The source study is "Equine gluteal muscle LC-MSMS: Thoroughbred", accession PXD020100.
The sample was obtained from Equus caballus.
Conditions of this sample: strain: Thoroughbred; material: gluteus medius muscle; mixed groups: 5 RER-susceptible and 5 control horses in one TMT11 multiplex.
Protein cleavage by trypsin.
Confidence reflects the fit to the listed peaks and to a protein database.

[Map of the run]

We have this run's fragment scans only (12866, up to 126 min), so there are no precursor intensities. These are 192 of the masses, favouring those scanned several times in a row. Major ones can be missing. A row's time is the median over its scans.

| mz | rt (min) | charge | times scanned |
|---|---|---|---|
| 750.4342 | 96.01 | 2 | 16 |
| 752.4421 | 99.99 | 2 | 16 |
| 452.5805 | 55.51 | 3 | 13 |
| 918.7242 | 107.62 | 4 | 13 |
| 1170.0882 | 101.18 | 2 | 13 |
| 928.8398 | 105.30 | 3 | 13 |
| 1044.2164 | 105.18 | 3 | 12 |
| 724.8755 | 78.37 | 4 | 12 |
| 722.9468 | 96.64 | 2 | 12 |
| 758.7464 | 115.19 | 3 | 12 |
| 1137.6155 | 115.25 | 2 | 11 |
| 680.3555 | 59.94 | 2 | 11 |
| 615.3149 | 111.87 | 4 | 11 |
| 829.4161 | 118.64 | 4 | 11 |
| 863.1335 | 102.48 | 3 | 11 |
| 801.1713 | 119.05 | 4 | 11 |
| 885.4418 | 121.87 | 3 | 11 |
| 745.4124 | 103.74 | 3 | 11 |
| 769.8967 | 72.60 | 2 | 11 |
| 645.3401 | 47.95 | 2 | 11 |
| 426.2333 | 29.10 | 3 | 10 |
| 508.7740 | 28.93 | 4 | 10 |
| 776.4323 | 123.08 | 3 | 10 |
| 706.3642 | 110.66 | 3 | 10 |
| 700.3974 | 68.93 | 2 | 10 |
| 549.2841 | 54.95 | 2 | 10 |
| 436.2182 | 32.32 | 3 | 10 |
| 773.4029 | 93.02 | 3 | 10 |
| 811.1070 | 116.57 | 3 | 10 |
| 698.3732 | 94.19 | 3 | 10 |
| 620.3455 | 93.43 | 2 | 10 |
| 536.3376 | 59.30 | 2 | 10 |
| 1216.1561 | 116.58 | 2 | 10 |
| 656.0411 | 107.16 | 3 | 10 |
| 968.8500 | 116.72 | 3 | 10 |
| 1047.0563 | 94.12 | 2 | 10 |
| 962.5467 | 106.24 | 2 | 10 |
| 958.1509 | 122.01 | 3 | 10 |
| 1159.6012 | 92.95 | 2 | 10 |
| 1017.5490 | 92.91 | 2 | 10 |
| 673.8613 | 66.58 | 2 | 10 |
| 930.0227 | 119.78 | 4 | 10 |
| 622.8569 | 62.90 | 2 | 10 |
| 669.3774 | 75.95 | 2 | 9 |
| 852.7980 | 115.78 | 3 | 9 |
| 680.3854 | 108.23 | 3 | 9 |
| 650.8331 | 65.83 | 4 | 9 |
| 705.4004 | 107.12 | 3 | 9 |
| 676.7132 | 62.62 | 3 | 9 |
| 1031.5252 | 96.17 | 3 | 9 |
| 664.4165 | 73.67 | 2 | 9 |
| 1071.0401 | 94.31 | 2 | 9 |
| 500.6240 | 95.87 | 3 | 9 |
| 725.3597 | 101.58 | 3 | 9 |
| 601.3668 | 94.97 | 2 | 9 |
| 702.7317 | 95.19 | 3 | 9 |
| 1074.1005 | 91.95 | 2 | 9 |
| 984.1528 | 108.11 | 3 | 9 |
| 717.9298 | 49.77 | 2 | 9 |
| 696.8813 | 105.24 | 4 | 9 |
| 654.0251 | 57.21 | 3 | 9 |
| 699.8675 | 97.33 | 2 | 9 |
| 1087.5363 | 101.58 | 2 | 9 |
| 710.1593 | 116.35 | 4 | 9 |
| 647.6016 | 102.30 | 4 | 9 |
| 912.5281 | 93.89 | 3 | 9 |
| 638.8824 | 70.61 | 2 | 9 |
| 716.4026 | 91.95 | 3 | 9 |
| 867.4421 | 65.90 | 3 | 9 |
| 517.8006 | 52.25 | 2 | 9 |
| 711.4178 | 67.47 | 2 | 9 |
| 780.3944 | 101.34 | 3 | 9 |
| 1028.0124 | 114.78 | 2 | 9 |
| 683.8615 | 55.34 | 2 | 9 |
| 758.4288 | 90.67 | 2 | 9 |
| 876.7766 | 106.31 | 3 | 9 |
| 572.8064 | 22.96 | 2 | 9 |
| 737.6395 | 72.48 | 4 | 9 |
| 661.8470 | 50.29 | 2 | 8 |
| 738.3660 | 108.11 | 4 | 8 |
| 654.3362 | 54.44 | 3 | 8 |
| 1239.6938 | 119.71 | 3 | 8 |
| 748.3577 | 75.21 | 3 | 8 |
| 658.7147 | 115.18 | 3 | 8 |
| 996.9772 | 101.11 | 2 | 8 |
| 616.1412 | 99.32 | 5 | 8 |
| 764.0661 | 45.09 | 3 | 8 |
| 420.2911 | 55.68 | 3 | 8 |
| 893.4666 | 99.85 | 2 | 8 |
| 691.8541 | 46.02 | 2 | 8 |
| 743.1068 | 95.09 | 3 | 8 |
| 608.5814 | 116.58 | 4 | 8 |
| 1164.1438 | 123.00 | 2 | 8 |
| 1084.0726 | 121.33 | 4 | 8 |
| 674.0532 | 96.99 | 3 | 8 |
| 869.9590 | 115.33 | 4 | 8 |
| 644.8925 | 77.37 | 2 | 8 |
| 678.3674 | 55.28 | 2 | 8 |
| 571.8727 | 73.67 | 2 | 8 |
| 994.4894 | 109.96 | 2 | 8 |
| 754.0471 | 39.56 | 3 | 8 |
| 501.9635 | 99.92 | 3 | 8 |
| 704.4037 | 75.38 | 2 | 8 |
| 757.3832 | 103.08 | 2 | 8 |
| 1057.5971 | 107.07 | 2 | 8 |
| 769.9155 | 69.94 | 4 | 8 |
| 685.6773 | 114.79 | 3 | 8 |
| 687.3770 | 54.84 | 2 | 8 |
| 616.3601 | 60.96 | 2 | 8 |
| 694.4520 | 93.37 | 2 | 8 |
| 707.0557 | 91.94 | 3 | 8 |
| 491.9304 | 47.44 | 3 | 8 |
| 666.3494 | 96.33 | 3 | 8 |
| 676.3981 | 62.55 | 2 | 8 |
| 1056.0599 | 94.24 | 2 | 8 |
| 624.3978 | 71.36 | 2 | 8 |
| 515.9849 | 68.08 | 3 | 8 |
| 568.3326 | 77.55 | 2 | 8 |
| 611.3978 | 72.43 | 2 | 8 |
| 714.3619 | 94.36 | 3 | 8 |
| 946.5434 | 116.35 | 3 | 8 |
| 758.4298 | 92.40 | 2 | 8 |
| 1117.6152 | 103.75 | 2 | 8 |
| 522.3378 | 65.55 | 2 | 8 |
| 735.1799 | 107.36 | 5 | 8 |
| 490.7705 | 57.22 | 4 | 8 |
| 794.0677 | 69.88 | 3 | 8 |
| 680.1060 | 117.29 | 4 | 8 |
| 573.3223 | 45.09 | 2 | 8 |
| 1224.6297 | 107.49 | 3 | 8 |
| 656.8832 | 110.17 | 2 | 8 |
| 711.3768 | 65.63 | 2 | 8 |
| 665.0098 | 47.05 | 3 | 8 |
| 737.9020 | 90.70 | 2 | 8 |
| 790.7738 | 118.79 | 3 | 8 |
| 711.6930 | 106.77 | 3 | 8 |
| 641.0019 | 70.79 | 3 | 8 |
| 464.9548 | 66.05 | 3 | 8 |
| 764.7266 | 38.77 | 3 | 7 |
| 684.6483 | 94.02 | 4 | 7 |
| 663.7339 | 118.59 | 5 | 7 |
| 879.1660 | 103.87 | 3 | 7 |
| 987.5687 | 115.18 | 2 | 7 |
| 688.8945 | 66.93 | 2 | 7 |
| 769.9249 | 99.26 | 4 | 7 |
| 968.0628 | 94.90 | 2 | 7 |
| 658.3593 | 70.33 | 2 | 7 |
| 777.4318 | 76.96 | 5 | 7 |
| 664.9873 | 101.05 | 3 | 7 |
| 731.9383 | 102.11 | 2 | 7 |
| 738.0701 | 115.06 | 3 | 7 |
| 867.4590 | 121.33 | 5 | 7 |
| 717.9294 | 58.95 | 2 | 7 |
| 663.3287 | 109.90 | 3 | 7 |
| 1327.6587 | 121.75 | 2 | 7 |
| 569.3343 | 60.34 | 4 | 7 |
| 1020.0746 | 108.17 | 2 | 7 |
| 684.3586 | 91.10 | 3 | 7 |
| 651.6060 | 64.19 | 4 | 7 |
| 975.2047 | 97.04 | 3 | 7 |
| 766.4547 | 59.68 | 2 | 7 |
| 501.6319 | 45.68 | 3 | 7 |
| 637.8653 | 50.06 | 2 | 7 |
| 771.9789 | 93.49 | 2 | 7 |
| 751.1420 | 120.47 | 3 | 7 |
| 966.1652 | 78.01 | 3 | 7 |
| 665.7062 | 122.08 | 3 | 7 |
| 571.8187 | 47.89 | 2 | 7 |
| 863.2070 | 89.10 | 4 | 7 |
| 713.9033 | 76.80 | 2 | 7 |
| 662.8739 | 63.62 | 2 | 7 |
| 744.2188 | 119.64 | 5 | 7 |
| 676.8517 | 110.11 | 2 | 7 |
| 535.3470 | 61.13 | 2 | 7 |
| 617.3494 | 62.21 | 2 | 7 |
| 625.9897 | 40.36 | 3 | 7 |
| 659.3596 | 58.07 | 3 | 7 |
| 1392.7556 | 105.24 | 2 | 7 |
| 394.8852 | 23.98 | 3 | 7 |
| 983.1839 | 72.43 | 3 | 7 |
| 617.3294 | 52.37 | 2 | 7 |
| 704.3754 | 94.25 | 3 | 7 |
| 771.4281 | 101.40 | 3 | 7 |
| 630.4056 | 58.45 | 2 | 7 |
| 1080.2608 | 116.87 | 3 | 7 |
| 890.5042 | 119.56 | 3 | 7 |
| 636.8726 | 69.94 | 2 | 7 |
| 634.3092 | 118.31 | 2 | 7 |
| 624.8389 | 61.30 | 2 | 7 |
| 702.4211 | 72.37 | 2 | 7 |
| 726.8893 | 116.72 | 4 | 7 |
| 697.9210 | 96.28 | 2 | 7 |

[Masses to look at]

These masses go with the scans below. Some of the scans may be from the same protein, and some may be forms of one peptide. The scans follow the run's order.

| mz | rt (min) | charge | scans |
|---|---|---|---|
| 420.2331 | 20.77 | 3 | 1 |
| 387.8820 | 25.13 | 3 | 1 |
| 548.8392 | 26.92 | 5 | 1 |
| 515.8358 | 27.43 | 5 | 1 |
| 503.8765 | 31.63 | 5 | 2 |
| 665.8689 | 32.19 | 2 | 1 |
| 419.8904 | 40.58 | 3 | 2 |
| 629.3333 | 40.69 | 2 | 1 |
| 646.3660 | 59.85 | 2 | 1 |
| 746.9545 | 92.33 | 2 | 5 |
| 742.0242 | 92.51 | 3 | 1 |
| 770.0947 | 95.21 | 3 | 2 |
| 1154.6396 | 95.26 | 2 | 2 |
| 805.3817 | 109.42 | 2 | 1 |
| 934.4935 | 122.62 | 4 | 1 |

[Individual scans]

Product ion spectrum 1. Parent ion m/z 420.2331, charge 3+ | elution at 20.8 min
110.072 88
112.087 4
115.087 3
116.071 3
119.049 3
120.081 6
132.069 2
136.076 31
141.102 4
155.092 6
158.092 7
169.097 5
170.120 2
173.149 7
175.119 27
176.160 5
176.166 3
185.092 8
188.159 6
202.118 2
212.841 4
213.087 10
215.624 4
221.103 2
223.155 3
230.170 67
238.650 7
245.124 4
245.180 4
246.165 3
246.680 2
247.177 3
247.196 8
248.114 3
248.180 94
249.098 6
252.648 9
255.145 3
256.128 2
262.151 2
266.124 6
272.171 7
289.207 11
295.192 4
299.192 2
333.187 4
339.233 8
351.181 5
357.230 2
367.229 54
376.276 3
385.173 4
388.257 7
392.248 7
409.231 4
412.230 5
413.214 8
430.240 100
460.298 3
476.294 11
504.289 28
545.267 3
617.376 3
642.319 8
Best hit: [TMT6plex]-HHLPDPASR 99%
Source protein: Ig-like domain-containing protein (LOC100061707, A0A3Q2GX00)
Fragment annotation:
110.072 88 imm. H
112.087 4 imm. R-NH3
115.087 3 none
116.071 3 none
119.049 3 none
120.081 6 none
132.069 2 none
136.076 31 none
141.102 4 int PA-CO
155.092 6 none
158.092 7 y1-NH3
169.097 5 int PA
170.120 2 none
173.149 7 none
175.119 27 y1
176.160 5 none
176.166 3 none
185.092 8 int PD-CO
188.159 6 none
202.118 2 none
212.841 4 none
213.087 10 int PD
215.624 4 y4 2+
221.103 2 none
223.155 3 none
230.170 67 intact tag
238.650 7 none
245.124 4 y2-NH3
245.180 4 none
246.165 3 none
246.680 2 none
247.177 3 none
247.196 8 none
248.114 3 none
248.180 94 none
249.098 6 none
252.648 9 b2 2+
255.145 3 none
256.128 2 int PAS
262.151 2 y2
266.124 6 none
272.171 7 none
289.207 11 none
295.192 4 none
299.192 2 none
333.187 4 y3
339.233 8 a1
351.181 5 none
357.230 2 none
367.229 54 b1
376.276 3 none
385.173 4 none
388.257 7 none
392.248 7 none
409.231 4 none
412.230 5 y4-H2O
413.214 8 y4-NH3
430.240 100 y4
460.298 3 none
476.294 11 a2
504.289 28 b2
545.267 3 y5
617.376 3 b3
642.319 8 y6

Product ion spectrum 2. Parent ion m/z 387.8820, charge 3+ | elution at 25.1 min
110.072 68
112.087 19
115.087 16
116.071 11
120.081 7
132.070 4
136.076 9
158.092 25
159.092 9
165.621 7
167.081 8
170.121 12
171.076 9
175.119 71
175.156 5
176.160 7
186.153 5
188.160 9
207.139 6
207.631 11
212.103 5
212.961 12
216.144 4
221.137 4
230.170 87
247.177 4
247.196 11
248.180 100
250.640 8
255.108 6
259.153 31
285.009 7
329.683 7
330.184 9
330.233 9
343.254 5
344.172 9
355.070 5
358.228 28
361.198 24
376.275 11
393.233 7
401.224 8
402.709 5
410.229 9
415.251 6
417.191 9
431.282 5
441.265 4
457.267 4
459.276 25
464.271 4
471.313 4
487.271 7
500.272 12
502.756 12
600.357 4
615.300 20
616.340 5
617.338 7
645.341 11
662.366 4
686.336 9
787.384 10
Best hit: [TMT6plex]-QTADRWR 99%
Source protein: Heat shock protein beta-1 (HSPB1, A0A3Q2GTN6)
Fragment annotation:
110.072 68 none
112.087 19 imm. R-NH3
115.087 16 none
116.071 11 none
120.081 7 none
132.070 4 none
136.076 9 none
158.092 25 y1-NH3
159.092 9 imm. W
165.621 7 none
167.081 8 none
170.121 12 none
171.076 9 none
175.119 71 y1
175.156 5 none
176.160 7 none
186.153 5 none
188.160 9 none
207.139 6 none
207.631 11 none
212.103 5 none
212.961 12 none
216.144 4 none
221.137 4 none
230.170 87 intact tag
247.177 4 none
247.196 11 none
248.180 100 none
250.640 8 y3-NH3 2+
255.108 6 none
259.153 31 y3 2+
285.009 7 none
329.683 7 none
330.184 9 none
330.233 9 a1
343.254 5 none
344.172 9 y2-NH3
355.070 5 none
358.228 28 b1
361.198 24 y2
376.275 11 none
393.233 7 none
401.224 8 b5 2+
402.709 5 y6 2+
410.229 9 none
415.251 6 none
417.191 9 none
431.282 5 a2
441.265 4 b2-H2O
457.267 4 none
459.276 25 b2
464.271 4 none
471.313 4 none
487.271 7 none
500.272 12 y3-NH3
502.756 12 none
600.357 4 none
615.300 20 y4-NH3
616.340 5 none
617.338 7 none
645.341 11 b4
662.366 4 none
686.336 9 y5-NH3
787.384 10 y6-NH3

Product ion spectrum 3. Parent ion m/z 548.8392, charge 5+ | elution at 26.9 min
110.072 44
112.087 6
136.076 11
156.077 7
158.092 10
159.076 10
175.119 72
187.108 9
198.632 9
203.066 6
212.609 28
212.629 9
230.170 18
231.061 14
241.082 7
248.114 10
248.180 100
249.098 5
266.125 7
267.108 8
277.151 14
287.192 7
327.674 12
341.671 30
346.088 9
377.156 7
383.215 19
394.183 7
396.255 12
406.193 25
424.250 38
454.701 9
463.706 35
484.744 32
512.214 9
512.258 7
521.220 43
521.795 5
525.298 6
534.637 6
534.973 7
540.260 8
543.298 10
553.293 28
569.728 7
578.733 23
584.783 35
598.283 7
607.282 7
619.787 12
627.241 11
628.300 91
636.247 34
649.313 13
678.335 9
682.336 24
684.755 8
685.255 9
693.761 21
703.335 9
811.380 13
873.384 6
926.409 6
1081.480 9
Best hit: [TMT6plex]-GHEEEDDDDDVSAEYRHEAHR 99%
Source protein: Histidine rich calcium binding protein (HRC, A0A9L0SB29)
Fragment annotation:
110.072 44 imm. H
112.087 6 imm. R-NH3
136.076 11 imm. Y
156.077 7 none
158.092 10 y1-NH3
159.076 10 int SA
175.119 72 y1
187.108 9 int VS
198.632 9 none
203.066 6 int DD-CO
212.609 28 none
212.629 9 b2 2+
230.170 18 intact tag
231.061 14 int DD
241.082 7 none
248.114 10 none
248.180 100 none
249.098 5 int HE-H2O
266.125 7 none
267.108 8 int HE
277.151 14 b3 2+
287.192 7 b1
327.674 12 none
341.671 30 b4 2+
346.088 9 int DDD
377.156 7 none
383.215 19 y3
394.183 7 none
396.255 12 a2
406.193 25 b5 2+
424.250 38 b2
454.701 9 b6-H2O 2+
463.706 35 b6 2+
484.744 32 y7 2+
512.214 9 b7-H2O 2+
512.258 7 y4
521.220 43 b7 2+
521.795 5 none
525.298 6 a3
534.637 6 none
534.973 7 none
540.260 8 y8-H2O 2+
543.298 10 none
553.293 28 b3
569.728 7 b8-H2O 2+
578.733 23 b8 2+
584.783 35 y9 2+
598.283 7 none
607.282 7 none
619.787 12 y10-NH3 2+
627.241 11 b9-H2O 2+
628.300 91 y10 2+
636.247 34 b9 2+
649.313 13 y5
678.335 9 none
682.336 24 b4
684.755 8 b10-H2O 2+
685.255 9 b10-H2O 2+ M+1
693.761 21 b10 2+
703.335 9 none
811.380 13 b5
873.384 6 none
926.409 6 b6
1081.480 9 none

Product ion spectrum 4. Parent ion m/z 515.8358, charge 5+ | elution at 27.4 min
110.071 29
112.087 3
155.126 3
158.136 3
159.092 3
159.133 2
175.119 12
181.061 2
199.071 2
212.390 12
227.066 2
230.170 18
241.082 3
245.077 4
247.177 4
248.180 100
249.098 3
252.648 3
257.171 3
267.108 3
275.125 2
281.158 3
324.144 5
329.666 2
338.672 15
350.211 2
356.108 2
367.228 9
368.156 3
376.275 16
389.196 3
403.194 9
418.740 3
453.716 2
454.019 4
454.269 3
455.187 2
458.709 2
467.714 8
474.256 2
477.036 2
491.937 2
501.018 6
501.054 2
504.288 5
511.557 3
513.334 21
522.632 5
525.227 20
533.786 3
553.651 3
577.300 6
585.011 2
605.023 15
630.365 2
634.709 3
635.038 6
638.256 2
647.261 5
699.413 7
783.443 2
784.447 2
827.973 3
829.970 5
Best hit: [TMT6plex]-HHGDEEDEDESTEHWHK[TMT6plex] 99%
Source protein: Histidine rich calcium binding protein (HRC, A0A9L0SB29)
Fragment annotation:
110.071 29 imm. H
112.087 3 none
155.126 3 none
158.136 3 none
159.092 3 imm. W
159.133 2 none
175.119 12 none
181.061 2 none
199.071 2 none
212.390 12 none
227.066 2 int DE-H2O
230.170 18 intact tag
241.082 3 none
245.077 4 int DE
247.177 4 none
248.180 100 none
249.098 3 int EH-H2O
252.648 3 b2 2+
257.171 3 y2 2+
267.108 3 int EH
275.125 2 none
281.158 3 b3 2+
324.144 5 int HW
329.666 2 b4-H2O 2+
338.672 15 b4 2+
350.211 2 y3 2+
356.108 2 none
367.228 9 b1
368.156 3 int TEH
376.275 16 y1
389.196 3 none
403.194 9 b5 2+
418.740 3 y4 2+
453.716 2 none
454.019 4 none
454.269 3 none
455.187 2 int STEH
458.709 2 b6-H2O 2+
467.714 8 b6 2+
474.256 2 y5-H2O 2+
477.036 2 none
491.937 2 none
501.018 6 none
501.054 2 none
504.288 5 b2
511.557 3 none
513.334 21 y2
522.632 5 none
525.227 20 b7 2+
533.786 3 y6 2+
553.651 3 none
577.300 6 y7 2+
585.011 2 none
605.023 15 none
630.365 2 none
634.709 3 none
635.038 6 none
638.256 2 b9-H2O 2+
647.261 5 b9 2+
699.413 7 y3
783.443 2 none
784.447 2 none
827.973 3 none
829.970 5 none

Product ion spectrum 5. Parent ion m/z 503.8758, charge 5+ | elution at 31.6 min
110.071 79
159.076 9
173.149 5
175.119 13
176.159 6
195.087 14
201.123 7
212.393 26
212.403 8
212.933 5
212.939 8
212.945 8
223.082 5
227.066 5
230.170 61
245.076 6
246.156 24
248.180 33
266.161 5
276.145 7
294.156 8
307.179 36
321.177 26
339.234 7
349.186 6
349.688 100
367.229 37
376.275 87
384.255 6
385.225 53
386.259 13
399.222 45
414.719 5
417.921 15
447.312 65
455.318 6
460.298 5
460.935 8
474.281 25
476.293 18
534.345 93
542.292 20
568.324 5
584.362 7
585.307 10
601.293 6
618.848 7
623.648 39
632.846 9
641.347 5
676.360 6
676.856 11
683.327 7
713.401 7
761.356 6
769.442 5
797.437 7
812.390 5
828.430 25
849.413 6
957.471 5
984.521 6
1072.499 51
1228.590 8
Best hit: [TMT6plex]-HHHGVPK[TMT6plex]EEDEDISAK[TMT6plex] 99%
Source protein: Histidine rich calcium binding protein (HRC, A0A9L0SB29)
Fragment annotation:
110.071 79 imm. H
159.076 9 int SA
173.149 5 none
175.119 13 none
176.159 6 none
195.087 14 int HG
201.123 7 int IS
212.393 26 none
212.403 8 none
212.933 5 none
212.939 8 none
212.945 8 none
223.082 5 none
227.066 5 int ED-H2O
230.170 61 intact tag
245.076 6 int ED
246.156 24 none
248.180 33 none
266.161 5 none
276.145 7 none
294.156 8 int HGV
307.179 36 none
321.177 26 b3 2+
339.234 7 a1
349.186 6 none
349.688 100 b4 2+
367.229 37 b1
376.275 87 y1
384.255 6 none
385.225 53 none
386.259 13 none
399.222 45 b5 2+
414.719 5 none
417.921 15 b7 3+
447.312 65 y2
455.318 6 int PK[TMT6plex]
460.298 5 none
460.935 8 b8 3+
474.281 25 none
476.293 18 a2
534.345 93 y3
542.292 20 b10 3+
568.324 5 none
584.362 7 int PK[TMT6plex]E
585.307 10 b11 3+
601.293 6 none
618.848 7 none
623.648 39 b12 3+
632.846 9 none
641.347 5 b3
676.360 6 none
676.856 11 none
683.327 7 none
713.401 7 int PK[TMT6plex]EE
761.356 6 none
769.442 5 a5
797.437 7 b5
812.390 5 none
828.430 25 int PK[TMT6plex]EED
849.413 6 none
957.471 5 int PK[TMT6plex]EEDE
984.521 6 none
1072.499 51 none
1228.590 8 none

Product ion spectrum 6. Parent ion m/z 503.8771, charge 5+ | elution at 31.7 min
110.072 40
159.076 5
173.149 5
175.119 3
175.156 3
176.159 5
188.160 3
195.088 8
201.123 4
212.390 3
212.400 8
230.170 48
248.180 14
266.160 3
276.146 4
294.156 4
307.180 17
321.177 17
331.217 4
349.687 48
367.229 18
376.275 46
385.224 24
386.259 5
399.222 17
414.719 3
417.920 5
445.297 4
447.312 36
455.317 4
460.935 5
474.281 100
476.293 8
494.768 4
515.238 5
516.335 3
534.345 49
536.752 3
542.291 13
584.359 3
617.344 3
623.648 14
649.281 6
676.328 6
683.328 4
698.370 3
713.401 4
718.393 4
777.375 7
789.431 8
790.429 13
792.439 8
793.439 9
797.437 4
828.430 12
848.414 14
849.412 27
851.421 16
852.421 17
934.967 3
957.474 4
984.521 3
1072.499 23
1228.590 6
The same precursor as scan 5 and at about the same time. Recurring here: that scan's b5 2+, b7 3+, b8 3+, b10 3+, b12 3+, y1, y2 and y3.
Best hit: [TMT6plex]-HHHGVPK[TMT6plex]EEDEDISAK[TMT6plex] 90%
Source protein: Histidine rich calcium binding protein (HRC, A0A9L0SB29)
Fragment annotation:
110.072 40 imm. H
159.076 5 int SA
173.149 5 none
175.119 3 none
175.156 3 none
176.159 5 none
188.160 3 none
195.088 8 int HG
201.123 4 int IS
212.390 3 none
212.400 8 none
230.170 48 intact tag
248.180 14 none
266.160 3 none
276.146 4 none
294.156 4 int HGV
307.180 17 none
321.177 17 b3 2+
331.217 4 none
349.687 48 b4 2+
367.229 18 b1
376.275 46 y1
385.224 24 none
386.259 5 none
399.222 17 b5 2+
414.719 3 none
417.920 5 b7 3+
445.297 4 none
447.312 36 y2
455.317 4 int PK[TMT6plex]
460.935 5 b8 3+
474.281 100 none
476.293 8 a2
494.768 4 none
515.238 5 none
516.335 3 y3-H2O
534.345 49 y3
536.752 3 none
542.291 13 b10 3+
584.359 3 int PK[TMT6plex]E
617.344 3 none
623.648 14 b12 3+
649.281 6 none
676.328 6 none
683.328 4 none
698.370 3 b4
713.401 4 int PK[TMT6plex]EE
718.393 4 none
777.375 7 none
789.431 8 none
790.429 13 none
792.439 8 none
793.439 9 none
797.437 4 b5
828.430 12 int PK[TMT6plex]EED
848.414 14 none
849.412 27 none
851.421 16 none
852.421 17 none
934.967 3 b12 2+
957.474 4 int PK[TMT6plex]EEDE
984.521 3 none
1072.499 23 none
1228.590 6 none

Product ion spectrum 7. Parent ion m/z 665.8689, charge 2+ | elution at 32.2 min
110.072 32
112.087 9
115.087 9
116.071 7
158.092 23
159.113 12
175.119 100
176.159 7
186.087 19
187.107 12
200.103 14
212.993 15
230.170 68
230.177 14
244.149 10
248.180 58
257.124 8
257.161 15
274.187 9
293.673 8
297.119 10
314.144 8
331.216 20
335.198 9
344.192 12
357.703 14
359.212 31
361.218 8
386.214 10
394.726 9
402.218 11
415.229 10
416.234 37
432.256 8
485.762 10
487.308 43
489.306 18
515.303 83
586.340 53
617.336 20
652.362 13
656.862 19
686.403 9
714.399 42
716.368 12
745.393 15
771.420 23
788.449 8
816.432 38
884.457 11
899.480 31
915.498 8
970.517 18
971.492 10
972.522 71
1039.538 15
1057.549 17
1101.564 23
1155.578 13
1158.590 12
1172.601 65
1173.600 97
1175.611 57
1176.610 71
Best hit: [TMT6plex]-EGVAQGQASVR 90%
Source protein: Ig-like domain-containing protein (LOC100061707, A0A3Q2GX00)
Fragment annotation:
110.072 32 none
112.087 9 imm. R-NH3
115.087 9 none
116.071 7 none
158.092 23 y1-NH3
159.113 12 int SV-CO
175.119 100 y1
176.159 7 none
186.087 19 int QG
187.107 12 int SV
200.103 14 int AQ
212.993 15 none
230.170 68 intact tag
230.177 14 none
244.149 10 none
248.180 58 none
257.124 8 int AQG
257.161 15 y2-NH3
274.187 9 y2
293.673 8 none
297.119 10 none
314.144 8 int QGQ
331.216 20 a1
335.198 9 none
344.192 12 y3-NH3
357.703 14 none
359.212 31 b1
361.218 8 y3
386.214 10 none
394.726 9 none
402.218 11 none
415.229 10 y4-NH3
416.234 37 b2
432.256 8 y4
485.762 10 none
487.308 43 a3
489.306 18 none
515.303 83 b3
586.340 53 b4
617.336 20 y6
652.362 13 none
656.862 19 prec-H2O 2+
686.403 9 a5
714.399 42 b5
716.368 12 none
745.393 15 y7
771.420 23 b6
788.449 8 none
816.432 38 y8
884.457 11 none
899.480 31 b7
915.498 8 y9
970.517 18 b8
971.492 10 none
972.522 71 y10
1039.538 15 b9-H2O
1057.549 17 b9
1101.564 23 none
1155.578 13 none
1158.590 12 none
1172.601 65 none
1173.600 97 none
1175.611 57 none
1176.610 71 none

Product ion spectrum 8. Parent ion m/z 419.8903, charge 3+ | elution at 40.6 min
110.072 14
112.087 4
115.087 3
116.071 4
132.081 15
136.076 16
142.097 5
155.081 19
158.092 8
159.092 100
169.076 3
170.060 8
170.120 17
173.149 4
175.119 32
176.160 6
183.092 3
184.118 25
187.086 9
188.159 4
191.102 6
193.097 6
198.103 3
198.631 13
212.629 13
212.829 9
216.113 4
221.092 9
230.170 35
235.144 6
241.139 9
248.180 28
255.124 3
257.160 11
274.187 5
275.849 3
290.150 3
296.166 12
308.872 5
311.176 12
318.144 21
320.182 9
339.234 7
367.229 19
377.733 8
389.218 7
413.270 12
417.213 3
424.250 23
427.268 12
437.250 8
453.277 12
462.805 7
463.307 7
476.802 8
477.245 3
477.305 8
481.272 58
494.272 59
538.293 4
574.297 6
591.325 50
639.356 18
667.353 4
Best hit: [TMT6plex]-HGGWPGYVR 99%
Source protein: Heat shock protein beta-1 (HSPB1, A0A3Q2GTN6)
Fragment annotation:
110.072 14 imm. H
112.087 4 imm. R-NH3
115.087 3 none
116.071 4 none
132.081 15 none
136.076 16 imm. Y
142.097 5 none
155.081 19 int PG
158.092 8 y1-NH3
159.092 100 imm. W
169.076 3 none
170.060 8 none
170.120 17 none
173.149 4 none
175.119 32 y1
176.160 6 none
183.092 3 none
184.118 25 b1 2+
187.086 9 none
188.159 4 none
191.102 6 none
193.097 6 int GY-CO
198.103 3 none
198.631 13 none
212.629 13 b2 2+
212.829 9 none
216.113 4 none
221.092 9 int GY
230.170 35 intact tag
235.144 6 none
241.139 9 b3 2+
248.180 28 none
255.124 3 none
257.160 11 y2-NH3
274.187 5 y2
275.849 3 none
290.150 3 none
296.166 12 y5 2+
308.872 5 none
311.176 12 none
318.144 21 int PGY
320.182 9 none
339.234 7 a1
367.229 19 b1
377.733 8 none
389.218 7 none
413.270 12 none
417.213 3 int PGYV
424.250 23 b2
427.268 12 none
437.250 8 y3
453.277 12 a3
462.805 7 none
463.307 7 none
476.802 8 none
477.245 3 y4-NH3
477.305 8 none
481.272 58 b3
494.272 59 y4
538.293 4 none
574.297 6 y5-NH3
591.325 50 y5
639.356 18 a4
667.353 4 b4

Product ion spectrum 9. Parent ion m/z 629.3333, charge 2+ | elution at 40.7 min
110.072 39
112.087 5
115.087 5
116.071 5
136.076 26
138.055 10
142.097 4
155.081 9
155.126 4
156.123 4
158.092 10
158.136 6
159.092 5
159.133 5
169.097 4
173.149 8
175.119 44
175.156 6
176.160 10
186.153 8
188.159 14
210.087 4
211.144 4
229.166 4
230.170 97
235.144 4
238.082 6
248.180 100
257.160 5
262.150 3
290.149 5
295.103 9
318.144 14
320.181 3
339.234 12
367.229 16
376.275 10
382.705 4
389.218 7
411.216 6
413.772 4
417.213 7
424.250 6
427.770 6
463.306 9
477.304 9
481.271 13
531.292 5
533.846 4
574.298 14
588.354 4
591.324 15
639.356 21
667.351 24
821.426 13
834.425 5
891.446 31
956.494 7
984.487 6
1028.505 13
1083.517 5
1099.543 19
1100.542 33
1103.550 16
Same neutral mass as scan 8, at another charge and at about the same time. Recurring here: that scan's b1, b2, b3, b4, y1 and y5.
Best hit: [TMT6plex]-HGGWPGYVR 99%
Source protein: Heat shock protein beta-1 (HSPB1, A0A3Q2GTN6)
Fragment annotation:
110.072 39 imm. H
112.087 5 imm. R-NH3
115.087 5 none
116.071 5 none
136.076 26 imm. Y
138.055 10 none
142.097 4 none
155.081 9 none
155.126 4 none
156.123 4 none
158.092 10 y1-NH3
158.136 6 none
159.092 5 imm. W
159.133 5 none
169.097 4 none
173.149 8 none
175.119 44 y1
175.156 6 none
176.160 10 none
186.153 8 none
188.159 14 none
210.087 4 none
211.144 4 none
229.166 4 none
230.170 97 intact tag
235.144 4 none
238.082 6 none
248.180 100 none
257.160 5 y2-NH3
262.150 3 none
290.149 5 none
295.103 9 none
318.144 14 int PGY
320.181 3 none
339.234 12 a1
367.229 16 b1
376.275 10 none
382.705 4 b5 2+
389.218 7 none
411.216 6 b6 2+
413.772 4 none
417.213 7 int PGYV
424.250 6 b2
427.770 6 none
463.306 9 none
477.304 9 none
481.271 13 b3
531.292 5 none
533.846 4 none
574.298 14 y5-NH3
588.354 4 none
591.324 15 y5
639.356 21 a4
667.351 24 b4
821.426 13 b6
834.425 5 y7
891.446 31 y8
956.494 7 a7
984.487 6 b7
1028.505 13 none
1083.517 5 none
1099.543 19 none
1100.542 33 none
1103.550 16 none

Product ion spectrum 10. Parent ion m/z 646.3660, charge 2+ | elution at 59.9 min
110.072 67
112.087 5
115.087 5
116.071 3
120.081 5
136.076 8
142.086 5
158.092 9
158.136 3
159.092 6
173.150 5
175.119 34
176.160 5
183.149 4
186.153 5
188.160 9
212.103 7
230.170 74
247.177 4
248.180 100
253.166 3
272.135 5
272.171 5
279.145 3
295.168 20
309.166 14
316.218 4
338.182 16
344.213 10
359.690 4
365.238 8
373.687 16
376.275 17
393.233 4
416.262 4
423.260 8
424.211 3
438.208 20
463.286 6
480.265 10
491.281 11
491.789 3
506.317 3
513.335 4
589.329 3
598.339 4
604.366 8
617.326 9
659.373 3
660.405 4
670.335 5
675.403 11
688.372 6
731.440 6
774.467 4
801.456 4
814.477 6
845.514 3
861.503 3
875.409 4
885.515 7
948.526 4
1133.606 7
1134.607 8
Best hit: [TMT6plex]-NFIAVSAANR 99%
Source protein: Myosin light chain kinase 2, skeletal/cardiac muscle (MYLK2, A0A3Q2HGJ6)
Fragment annotation:
110.072 67 none
112.087 5 imm. R-NH3
115.087 5 none
116.071 3 none
120.081 5 imm. F
136.076 8 none
142.086 5 none
158.092 9 y1-NH3
158.136 3 none
159.092 6 none
173.150 5 none
175.119 34 y1
176.160 5 none
183.149 4 none
186.153 5 none
188.160 9 none
212.103 7 none
230.170 74 intact tag
247.177 4 none
248.180 100 none
253.166 3 none
272.135 5 y2-NH3
272.171 5 none
279.145 3 none
295.168 20 none
309.166 14 none
316.218 4 a1
338.182 16 none
344.213 10 b1
359.690 4 none
365.238 8 none
373.687 16 none
376.275 17 none
393.233 4 none
416.262 4 none
423.260 8 none
424.211 3 none
438.208 20 none
463.286 6 a2
480.265 10 none
491.281 11 b2
491.789 3 none
506.317 3 none
513.335 4 none
589.329 3 none
598.339 4 none
604.366 8 b3
617.326 9 none
659.373 3 none
660.405 4 none
670.335 5 none
675.403 11 b4
688.372 6 y7
731.440 6 none
774.467 4 b5
801.456 4 y8
814.477 6 none
845.514 3 none
861.503 3 b6
875.409 4 none
885.515 7 none
948.526 4 y9
1133.606 7 none
1134.607 8 none
Likely co-fragmented peptide: [TMT6plex]-YSHEEIAM[Oxidation]ATVTALR/3 at m/z 646.33, with 480.27 b2, 617.33 b3, 660.41 y6, 731.44 y7, 875.41 b5

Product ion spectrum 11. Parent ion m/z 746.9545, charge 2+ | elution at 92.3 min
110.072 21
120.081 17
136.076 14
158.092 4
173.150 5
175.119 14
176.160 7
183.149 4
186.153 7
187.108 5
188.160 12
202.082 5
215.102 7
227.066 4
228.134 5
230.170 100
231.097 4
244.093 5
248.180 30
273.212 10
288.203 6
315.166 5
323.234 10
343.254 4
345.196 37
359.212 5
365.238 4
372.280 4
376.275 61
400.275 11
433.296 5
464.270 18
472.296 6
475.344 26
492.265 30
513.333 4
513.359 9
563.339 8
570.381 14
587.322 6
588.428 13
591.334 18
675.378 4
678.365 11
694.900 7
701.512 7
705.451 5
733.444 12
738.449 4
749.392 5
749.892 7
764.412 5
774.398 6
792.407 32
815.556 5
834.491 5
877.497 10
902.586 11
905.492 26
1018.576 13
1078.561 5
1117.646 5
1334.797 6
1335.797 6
Best hit: [TMT6plex]-DFVSNLIVK[TMT6plex] 99%
Source protein: Myosin light chain kinase 2, skeletal/cardiac muscle (MYLK2, A0A3Q2HGJ6)
Fragment annotation:
110.072 21 none
120.081 17 imm. F
136.076 14 none
158.092 4 none
173.150 5 none
175.119 14 none
176.160 7 none
183.149 4 none
186.153 7 none
187.108 5 int VS
188.160 12 none
202.082 5 int SN
215.102 7 none
227.066 4 none
228.134 5 int NL
230.170 100 intact tag
231.097 4 none
244.093 5 none
248.180 30 none
273.212 10 none
288.203 6 none
315.166 5 int SNL
323.234 10 none
343.254 4 none
345.196 37 b1
359.212 5 none
365.238 4 none
372.280 4 none
376.275 61 y1
400.275 11 none
433.296 5 none
464.270 18 a2
472.296 6 none
475.344 26 y2
492.265 30 b2
513.333 4 none
513.359 9 none
563.339 8 a3
570.381 14 none
587.322 6 none
588.428 13 y3
591.334 18 b3
675.378 4 none
678.365 11 b4
694.900 7 none
701.512 7 y4
705.451 5 none
733.444 12 none
738.449 4 prec-NH3 2+
749.392 5 none
749.892 7 none
764.412 5 a5
774.398 6 b5-H2O
792.407 32 b5
815.556 5 y5
834.491 5 none
877.497 10 a6
902.586 11 y6
905.492 26 b6
1018.576 13 b7
1078.561 5 none
1117.646 5 b8
1334.797 6 none
1335.797 6 none

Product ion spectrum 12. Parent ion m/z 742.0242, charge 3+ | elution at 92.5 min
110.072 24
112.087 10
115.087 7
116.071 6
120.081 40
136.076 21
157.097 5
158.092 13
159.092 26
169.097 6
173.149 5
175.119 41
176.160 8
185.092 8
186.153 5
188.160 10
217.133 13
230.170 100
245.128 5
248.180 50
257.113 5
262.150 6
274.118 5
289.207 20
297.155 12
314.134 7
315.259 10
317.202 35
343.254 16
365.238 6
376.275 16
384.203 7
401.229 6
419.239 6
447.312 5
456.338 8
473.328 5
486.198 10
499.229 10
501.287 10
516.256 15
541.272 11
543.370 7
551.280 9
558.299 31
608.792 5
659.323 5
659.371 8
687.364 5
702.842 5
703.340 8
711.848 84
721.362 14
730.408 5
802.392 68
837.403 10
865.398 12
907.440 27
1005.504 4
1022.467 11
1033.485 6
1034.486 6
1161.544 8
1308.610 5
Best hit: [TMT6plex]-SPSWDPFRDWYPAQSR 99%
Source protein: Heat shock protein beta-1 (HSPB1, A0A3Q2GTN6)
Fragment annotation:
110.072 24 none
112.087 10 imm. R-NH3
115.087 7 none
116.071 6 none
120.081 40 imm. F
136.076 21 imm. Y
157.097 5 int PS-CO
158.092 13 y1-NH3
159.092 26 imm. W
169.097 6 int PA
173.149 5 none
175.119 41 y1
176.160 8 none
185.092 8 int PS
186.153 5 none
188.160 10 none
217.133 13 int PF-CO
230.170 100 intact tag
245.128 5 int PF
248.180 50 none
257.113 5 none
262.150 6 y2
274.118 5 int SW
289.207 20 a1
297.155 12 int PAQ
314.134 7 none
315.259 10 none
317.202 35 b1
343.254 16 none
365.238 6 none
376.275 16 none
384.203 7 none
401.229 6 int PFR
419.239 6 none
447.312 5 none
456.338 8 none
473.328 5 none
486.198 10 int PSWD
499.229 10 none
501.287 10 b3
516.256 15 int DPFR
541.272 11 y5-NH3
543.370 7 none
551.280 9 none
558.299 31 y5
608.792 5 none
659.323 5 b9 2+
659.371 8 a4
687.364 5 b4
702.842 5 y11-H2O 2+
703.340 8 y11-H2O 2+ M+1
711.848 84 y11 2+
721.362 14 y6
730.408 5 none
802.392 68 b5
837.403 10 none
865.398 12 int PFRDWY
907.440 27 y7
1005.504 4 none
1022.467 11 y8
1033.485 6 none
1034.486 6 none
1161.544 8 y9-NH3
1308.610 5 y10-NH3

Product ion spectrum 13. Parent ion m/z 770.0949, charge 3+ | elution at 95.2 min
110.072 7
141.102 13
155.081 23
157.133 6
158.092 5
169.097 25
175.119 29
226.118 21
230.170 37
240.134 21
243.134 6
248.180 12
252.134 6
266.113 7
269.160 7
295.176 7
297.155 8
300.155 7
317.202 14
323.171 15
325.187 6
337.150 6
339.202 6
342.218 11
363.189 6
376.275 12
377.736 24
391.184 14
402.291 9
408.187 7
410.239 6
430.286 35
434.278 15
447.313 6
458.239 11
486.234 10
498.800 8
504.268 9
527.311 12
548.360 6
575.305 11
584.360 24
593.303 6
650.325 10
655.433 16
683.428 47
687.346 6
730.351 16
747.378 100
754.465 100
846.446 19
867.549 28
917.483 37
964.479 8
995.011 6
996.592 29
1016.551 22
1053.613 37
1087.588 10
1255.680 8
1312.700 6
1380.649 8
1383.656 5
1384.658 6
Best hit: [TMT6plex]-SLPGVAIEGPAAVAVPGPAYSR 99%
Source protein: Heat shock protein beta-1 (HSPB1, A0A3Q2GTN6)
Fragment annotation:
110.072 7 none
141.102 13 int PA-CO
155.081 23 int PG
157.133 6 none
158.092 5 y1-NH3
169.097 25 int PA
175.119 29 y1
226.118 21 int GPA
230.170 37 intact tag
240.134 21 int PAA
243.134 6 int IE
248.180 12 none
252.134 6 int PGP
266.113 7 none
269.160 7 none
295.176 7 none
297.155 8 y5 2+
300.155 7 int IEG
317.202 14 b1
323.171 15 int PGPA
325.187 6 int PGVA
337.150 6 none
339.202 6 int PAAV
342.218 11 none
363.189 6 none
376.275 12 none
377.736 24 none
391.184 14 none
402.291 9 a2
408.187 7 y3-NH3
410.239 6 int PAAVA
430.286 35 b2
434.278 15 none
447.313 6 none
458.239 11 none
486.234 10 int PGPAY
498.800 8 none
504.268 9 none
527.311 12 none
548.360 6 none
575.305 11 none
584.360 24 b4
593.303 6 y5
650.325 10 y6
655.433 16 a5
683.428 47 b5
687.346 6 none
730.351 16 y7-NH3
747.378 100 y7
754.465 100 b6
846.446 19 y8
867.549 28 b7
917.483 37 y9
964.479 8 none
995.011 6 none
996.592 29 b8
1016.551 22 y10
1053.613 37 b9
1087.588 10 y11
1255.680 8 y13
1312.700 6 y14
1380.649 8 none
1383.656 5 none
1384.658 6 none

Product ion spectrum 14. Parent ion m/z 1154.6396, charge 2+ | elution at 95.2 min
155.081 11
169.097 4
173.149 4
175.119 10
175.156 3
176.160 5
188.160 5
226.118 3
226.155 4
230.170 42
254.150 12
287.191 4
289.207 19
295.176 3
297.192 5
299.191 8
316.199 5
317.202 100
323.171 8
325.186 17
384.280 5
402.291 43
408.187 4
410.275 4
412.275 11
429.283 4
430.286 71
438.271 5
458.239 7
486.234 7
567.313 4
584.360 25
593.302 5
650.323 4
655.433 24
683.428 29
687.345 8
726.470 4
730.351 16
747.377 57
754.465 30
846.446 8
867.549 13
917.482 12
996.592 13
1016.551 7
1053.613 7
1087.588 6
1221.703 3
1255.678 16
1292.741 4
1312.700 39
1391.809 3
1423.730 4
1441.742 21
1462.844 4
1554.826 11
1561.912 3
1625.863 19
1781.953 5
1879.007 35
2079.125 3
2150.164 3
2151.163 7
The same neutral mass as scan 13, at another charge and at about the same time. Shared peaks include scan 13's y6, y7, y8, y9, y10, y11, y13 and y14.
Best hit: [TMT6plex]-SLPGVAIEGPAAVAVPGPAYSR 99%
Source protein: Heat shock protein beta-1 (HSPB1, A0A3Q2GTN6)
Fragment annotation:
155.081 11 int PG
169.097 4 int PA
173.149 4 none
175.119 10 y1
175.156 3 none
176.160 5 none
188.160 5 none
226.118 3 int GPA
226.155 4 none
230.170 42 intact tag
254.150 12 int PGV
287.191 4 none
289.207 19 a1
295.176 3 none
297.192 5 none
299.191 8 none
316.199 5 none
317.202 100 b1
323.171 8 int PGPA
325.186 17 int PGVA
384.280 5 none
402.291 43 a2
408.187 4 y3-NH3
410.275 4 none
412.275 11 b2-H2O
429.283 4 none
430.286 71 b2
438.271 5 int PGVAI
458.239 7 none
486.234 7 int PGPAY
567.313 4 int PGVAIE
584.360 25 b4
593.302 5 y5
650.323 4 y6
655.433 24 a5
683.428 29 b5
687.345 8 none
726.470 4 a6
730.351 16 y7-NH3
747.377 57 y7
754.465 30 b6
846.446 8 y8
867.549 13 b7
917.482 12 y9
996.592 13 b8
1016.551 7 y10
1053.613 7 b9
1087.588 6 y11
1221.703 3 b11
1255.678 16 y13
1292.741 4 b12
1312.700 39 y14
1391.809 3 b13
1423.730 4 y15-H2O
1441.742 21 y15
1462.844 4 b14
1554.826 11 y16
1561.912 3 b15
1625.863 19 y17
1781.953 5 y19
1879.007 35 y20
2079.125 3 none
2150.164 3 none
2151.163 7 none

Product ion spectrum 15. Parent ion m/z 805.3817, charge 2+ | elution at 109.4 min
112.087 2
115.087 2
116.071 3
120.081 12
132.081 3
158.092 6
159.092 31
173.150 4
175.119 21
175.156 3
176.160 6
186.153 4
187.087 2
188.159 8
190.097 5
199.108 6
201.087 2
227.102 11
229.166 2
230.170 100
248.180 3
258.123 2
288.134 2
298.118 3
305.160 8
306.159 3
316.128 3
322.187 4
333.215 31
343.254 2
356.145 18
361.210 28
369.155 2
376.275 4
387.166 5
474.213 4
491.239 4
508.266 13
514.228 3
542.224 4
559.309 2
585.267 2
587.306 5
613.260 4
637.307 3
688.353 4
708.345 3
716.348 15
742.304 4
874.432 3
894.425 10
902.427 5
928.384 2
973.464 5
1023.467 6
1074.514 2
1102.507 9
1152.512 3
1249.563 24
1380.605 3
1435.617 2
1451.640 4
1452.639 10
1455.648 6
Best hit: [TMT6plex]-MPEEWAEWFR 99%
Source protein: Heat shock protein beta-1 (HSPB1, A0A3Q2GTN6)
Fragment annotation:
112.087 2 imm. R-NH3
115.087 2 none
116.071 3 none
120.081 12 imm. F
132.081 3 none
158.092 6 y1-NH3
159.092 31 imm. W
173.150 4 none
175.119 21 y1
175.156 3 none
176.160 6 none
186.153 4 none
187.087 2 none
188.159 8 none
190.097 5 none
199.108 6 int PE-CO
201.087 2 int AE
227.102 11 int PE
229.166 2 none
230.170 100 intact tag
248.180 3 none
258.123 2 int WA
288.134 2 int EW-CO
298.118 3 int EW-H2O
305.160 8 y2-NH3
306.159 3 none
316.128 3 int EW
322.187 4 y2
333.215 31 a1
343.254 2 none
356.145 18 int PEE
361.210 28 b1
369.155 2 int EWA-H2O
376.275 4 none
387.166 5 int EWA
474.213 4 none
491.239 4 y3-NH3
508.266 13 y3
514.228 3 none
542.224 4 int PEEW
559.309 2 a3
585.267 2 none
587.306 5 b3
613.260 4 int PEEWA
637.307 3 y4
688.353 4 a4
708.345 3 y5
716.348 15 b4
742.304 4 int PEEWAE
874.432 3 a5
894.425 10 y6
902.427 5 b5
928.384 2 none
973.464 5 b6
1023.467 6 y7
1074.514 2 a7
1102.507 9 b7
1152.512 3 y8
1249.563 24 y9
1380.605 3 none
1435.617 2 none
1451.640 4 none
1452.639 10 none
1455.648 6 none

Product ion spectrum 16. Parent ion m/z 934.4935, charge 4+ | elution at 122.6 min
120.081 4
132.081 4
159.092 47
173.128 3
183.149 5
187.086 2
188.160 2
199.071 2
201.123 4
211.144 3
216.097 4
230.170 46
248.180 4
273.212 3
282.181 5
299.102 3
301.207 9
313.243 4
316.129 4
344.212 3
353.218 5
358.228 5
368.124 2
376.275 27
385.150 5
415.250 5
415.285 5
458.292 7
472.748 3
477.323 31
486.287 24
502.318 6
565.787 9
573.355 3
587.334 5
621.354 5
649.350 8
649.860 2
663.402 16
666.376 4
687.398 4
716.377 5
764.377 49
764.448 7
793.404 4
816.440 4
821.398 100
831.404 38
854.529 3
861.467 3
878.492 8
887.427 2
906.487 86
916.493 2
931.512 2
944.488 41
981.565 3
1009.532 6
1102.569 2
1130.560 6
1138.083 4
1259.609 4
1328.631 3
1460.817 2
Best hit: [TMT6plex]-NAATEDLWESLENASGK[TMT6plex]PIAAVMNTWTK[TMT6plex] 99%
Source protein: Aminopeptidase (NPEPPS, A0A5F5PJE0)
Fragment annotation:
120.081 4 none
132.081 4 none
159.092 47 imm. W
173.128 3 int SL-CO
183.149 5 int PI-CO
187.086 2 none
188.160 2 none
199.071 2 none
201.123 4 int SL
211.144 3 int PI
216.097 4 int NT
230.170 46 intact tag
248.180 4 none
273.212 3 none
282.181 5 int PIA
299.102 3 none
301.207 9 none
313.243 4 none
316.129 4 int WE
344.212 3 b1
353.218 5 int PIAA
358.228 5 none
368.124 2 none
376.275 27 y1
385.150 5 none
415.250 5 b2
415.285 5 int GK[TMT6plex]
458.292 7 a3
472.748 3 none
477.323 31 y2
486.287 24 b3
502.318 6 int SGK[TMT6plex]
565.787 9 none
573.355 3 int ASGK[TMT6plex]
587.334 5 b4
621.354 5 none
649.350 8 none
649.860 2 none
663.402 16 y3
666.376 4 none
687.398 4 none
716.377 5 b5
764.377 49 none
764.448 7 y4
793.404 4 none
816.440 4 none
821.398 100 none
831.404 38 b6
854.529 3 none
861.467 3 y5-NH3
878.492 8 y5
887.427 2 none
906.487 86 none
916.493 2 a7
931.512 2 none
944.488 41 b7
981.565 3 y14 2+
1009.532 6 y6
1102.569 2 a8
1130.560 6 b8
1138.083 4 b17 2+
1259.609 4 b9
1328.631 3 b10-H2O
1460.817 2 y11

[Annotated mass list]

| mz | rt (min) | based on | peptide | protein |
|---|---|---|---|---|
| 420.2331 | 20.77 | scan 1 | [TMT6plex]-HHLPDPASR | Ig-like domain-containing protein (A0A3Q2GX00) |
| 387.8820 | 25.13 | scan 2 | [TMT6plex]-QTADRWR | HSPB1 |
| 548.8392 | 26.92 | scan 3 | [TMT6plex]-GHEEEDDDDDVSAEYRHEAHR | HRC |
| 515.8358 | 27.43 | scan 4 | [TMT6plex]-HHGDEEDEDESTEHWHK[TMT6plex] | HRC |
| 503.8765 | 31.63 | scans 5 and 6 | [TMT6plex]-HHHGVPK[TMT6plex]EEDEDISAK[TMT6plex] | HRC |
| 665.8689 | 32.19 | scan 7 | [TMT6plex]-EGVAQGQASVR | Ig-like domain-containing protein (A0A3Q2GX00) |
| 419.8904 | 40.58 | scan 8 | [TMT6plex]-HGGWPGYVR | HSPB1 |
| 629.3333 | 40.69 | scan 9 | [TMT6plex]-HGGWPGYVR | HSPB1 |
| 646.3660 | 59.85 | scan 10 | [TMT6plex]-NFIAVSAANR | MYLK2 |
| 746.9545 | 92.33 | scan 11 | [TMT6plex]-DFVSNLIVK[TMT6plex] | MYLK2 |
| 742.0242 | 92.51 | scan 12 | [TMT6plex]-SPSWDPFRDWYPAQSR | HSPB1 |
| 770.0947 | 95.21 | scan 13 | [TMT6plex]-SLPGVAIEGPAAVAVPGPAYSR | HSPB1 |
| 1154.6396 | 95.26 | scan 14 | [TMT6plex]-SLPGVAIEGPAAVAVPGPAYSR | HSPB1 |
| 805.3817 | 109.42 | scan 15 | [TMT6plex]-MPEEWAEWFR | HSPB1 |
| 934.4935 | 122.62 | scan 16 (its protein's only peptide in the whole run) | [TMT6plex]-NAATEDLWESLENASGK[TMT6plex]PIAAVMNTWTK[TMT6plex] | NPEPPS (rests on one peptide) |

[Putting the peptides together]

- Scans 1 and 7: 2 peptides of Ig-like domain-containing protein (LOC100061707, A0A3Q2GX00). These scans cover residues 108-118 and 241-249 of its 283 residues.
- Scans 2, 8, 9, 12, 13, 14 and 15: 5 peptides of Heat shock protein beta-1 (HSPB1, A0A3Q2GTN6). These scans cover residues 13-28, 39-79 and 94-100 of its 189 residues.
- Scans 3, 4, 5 and 6: 3 peptides of Histidine rich calcium binding protein (HRC, A0A9L0SB29). These scans cover residues 237-257, 340-356 and 412-427 of its 708 residues.
- Scans 10 and 11: 2 peptides of Myosin light chain kinase 2, skeletal/cardiac muscle (MYLK2, A0A3Q2HGJ6). These scans cover residues 821-829 and 878-887 of its 902 residues.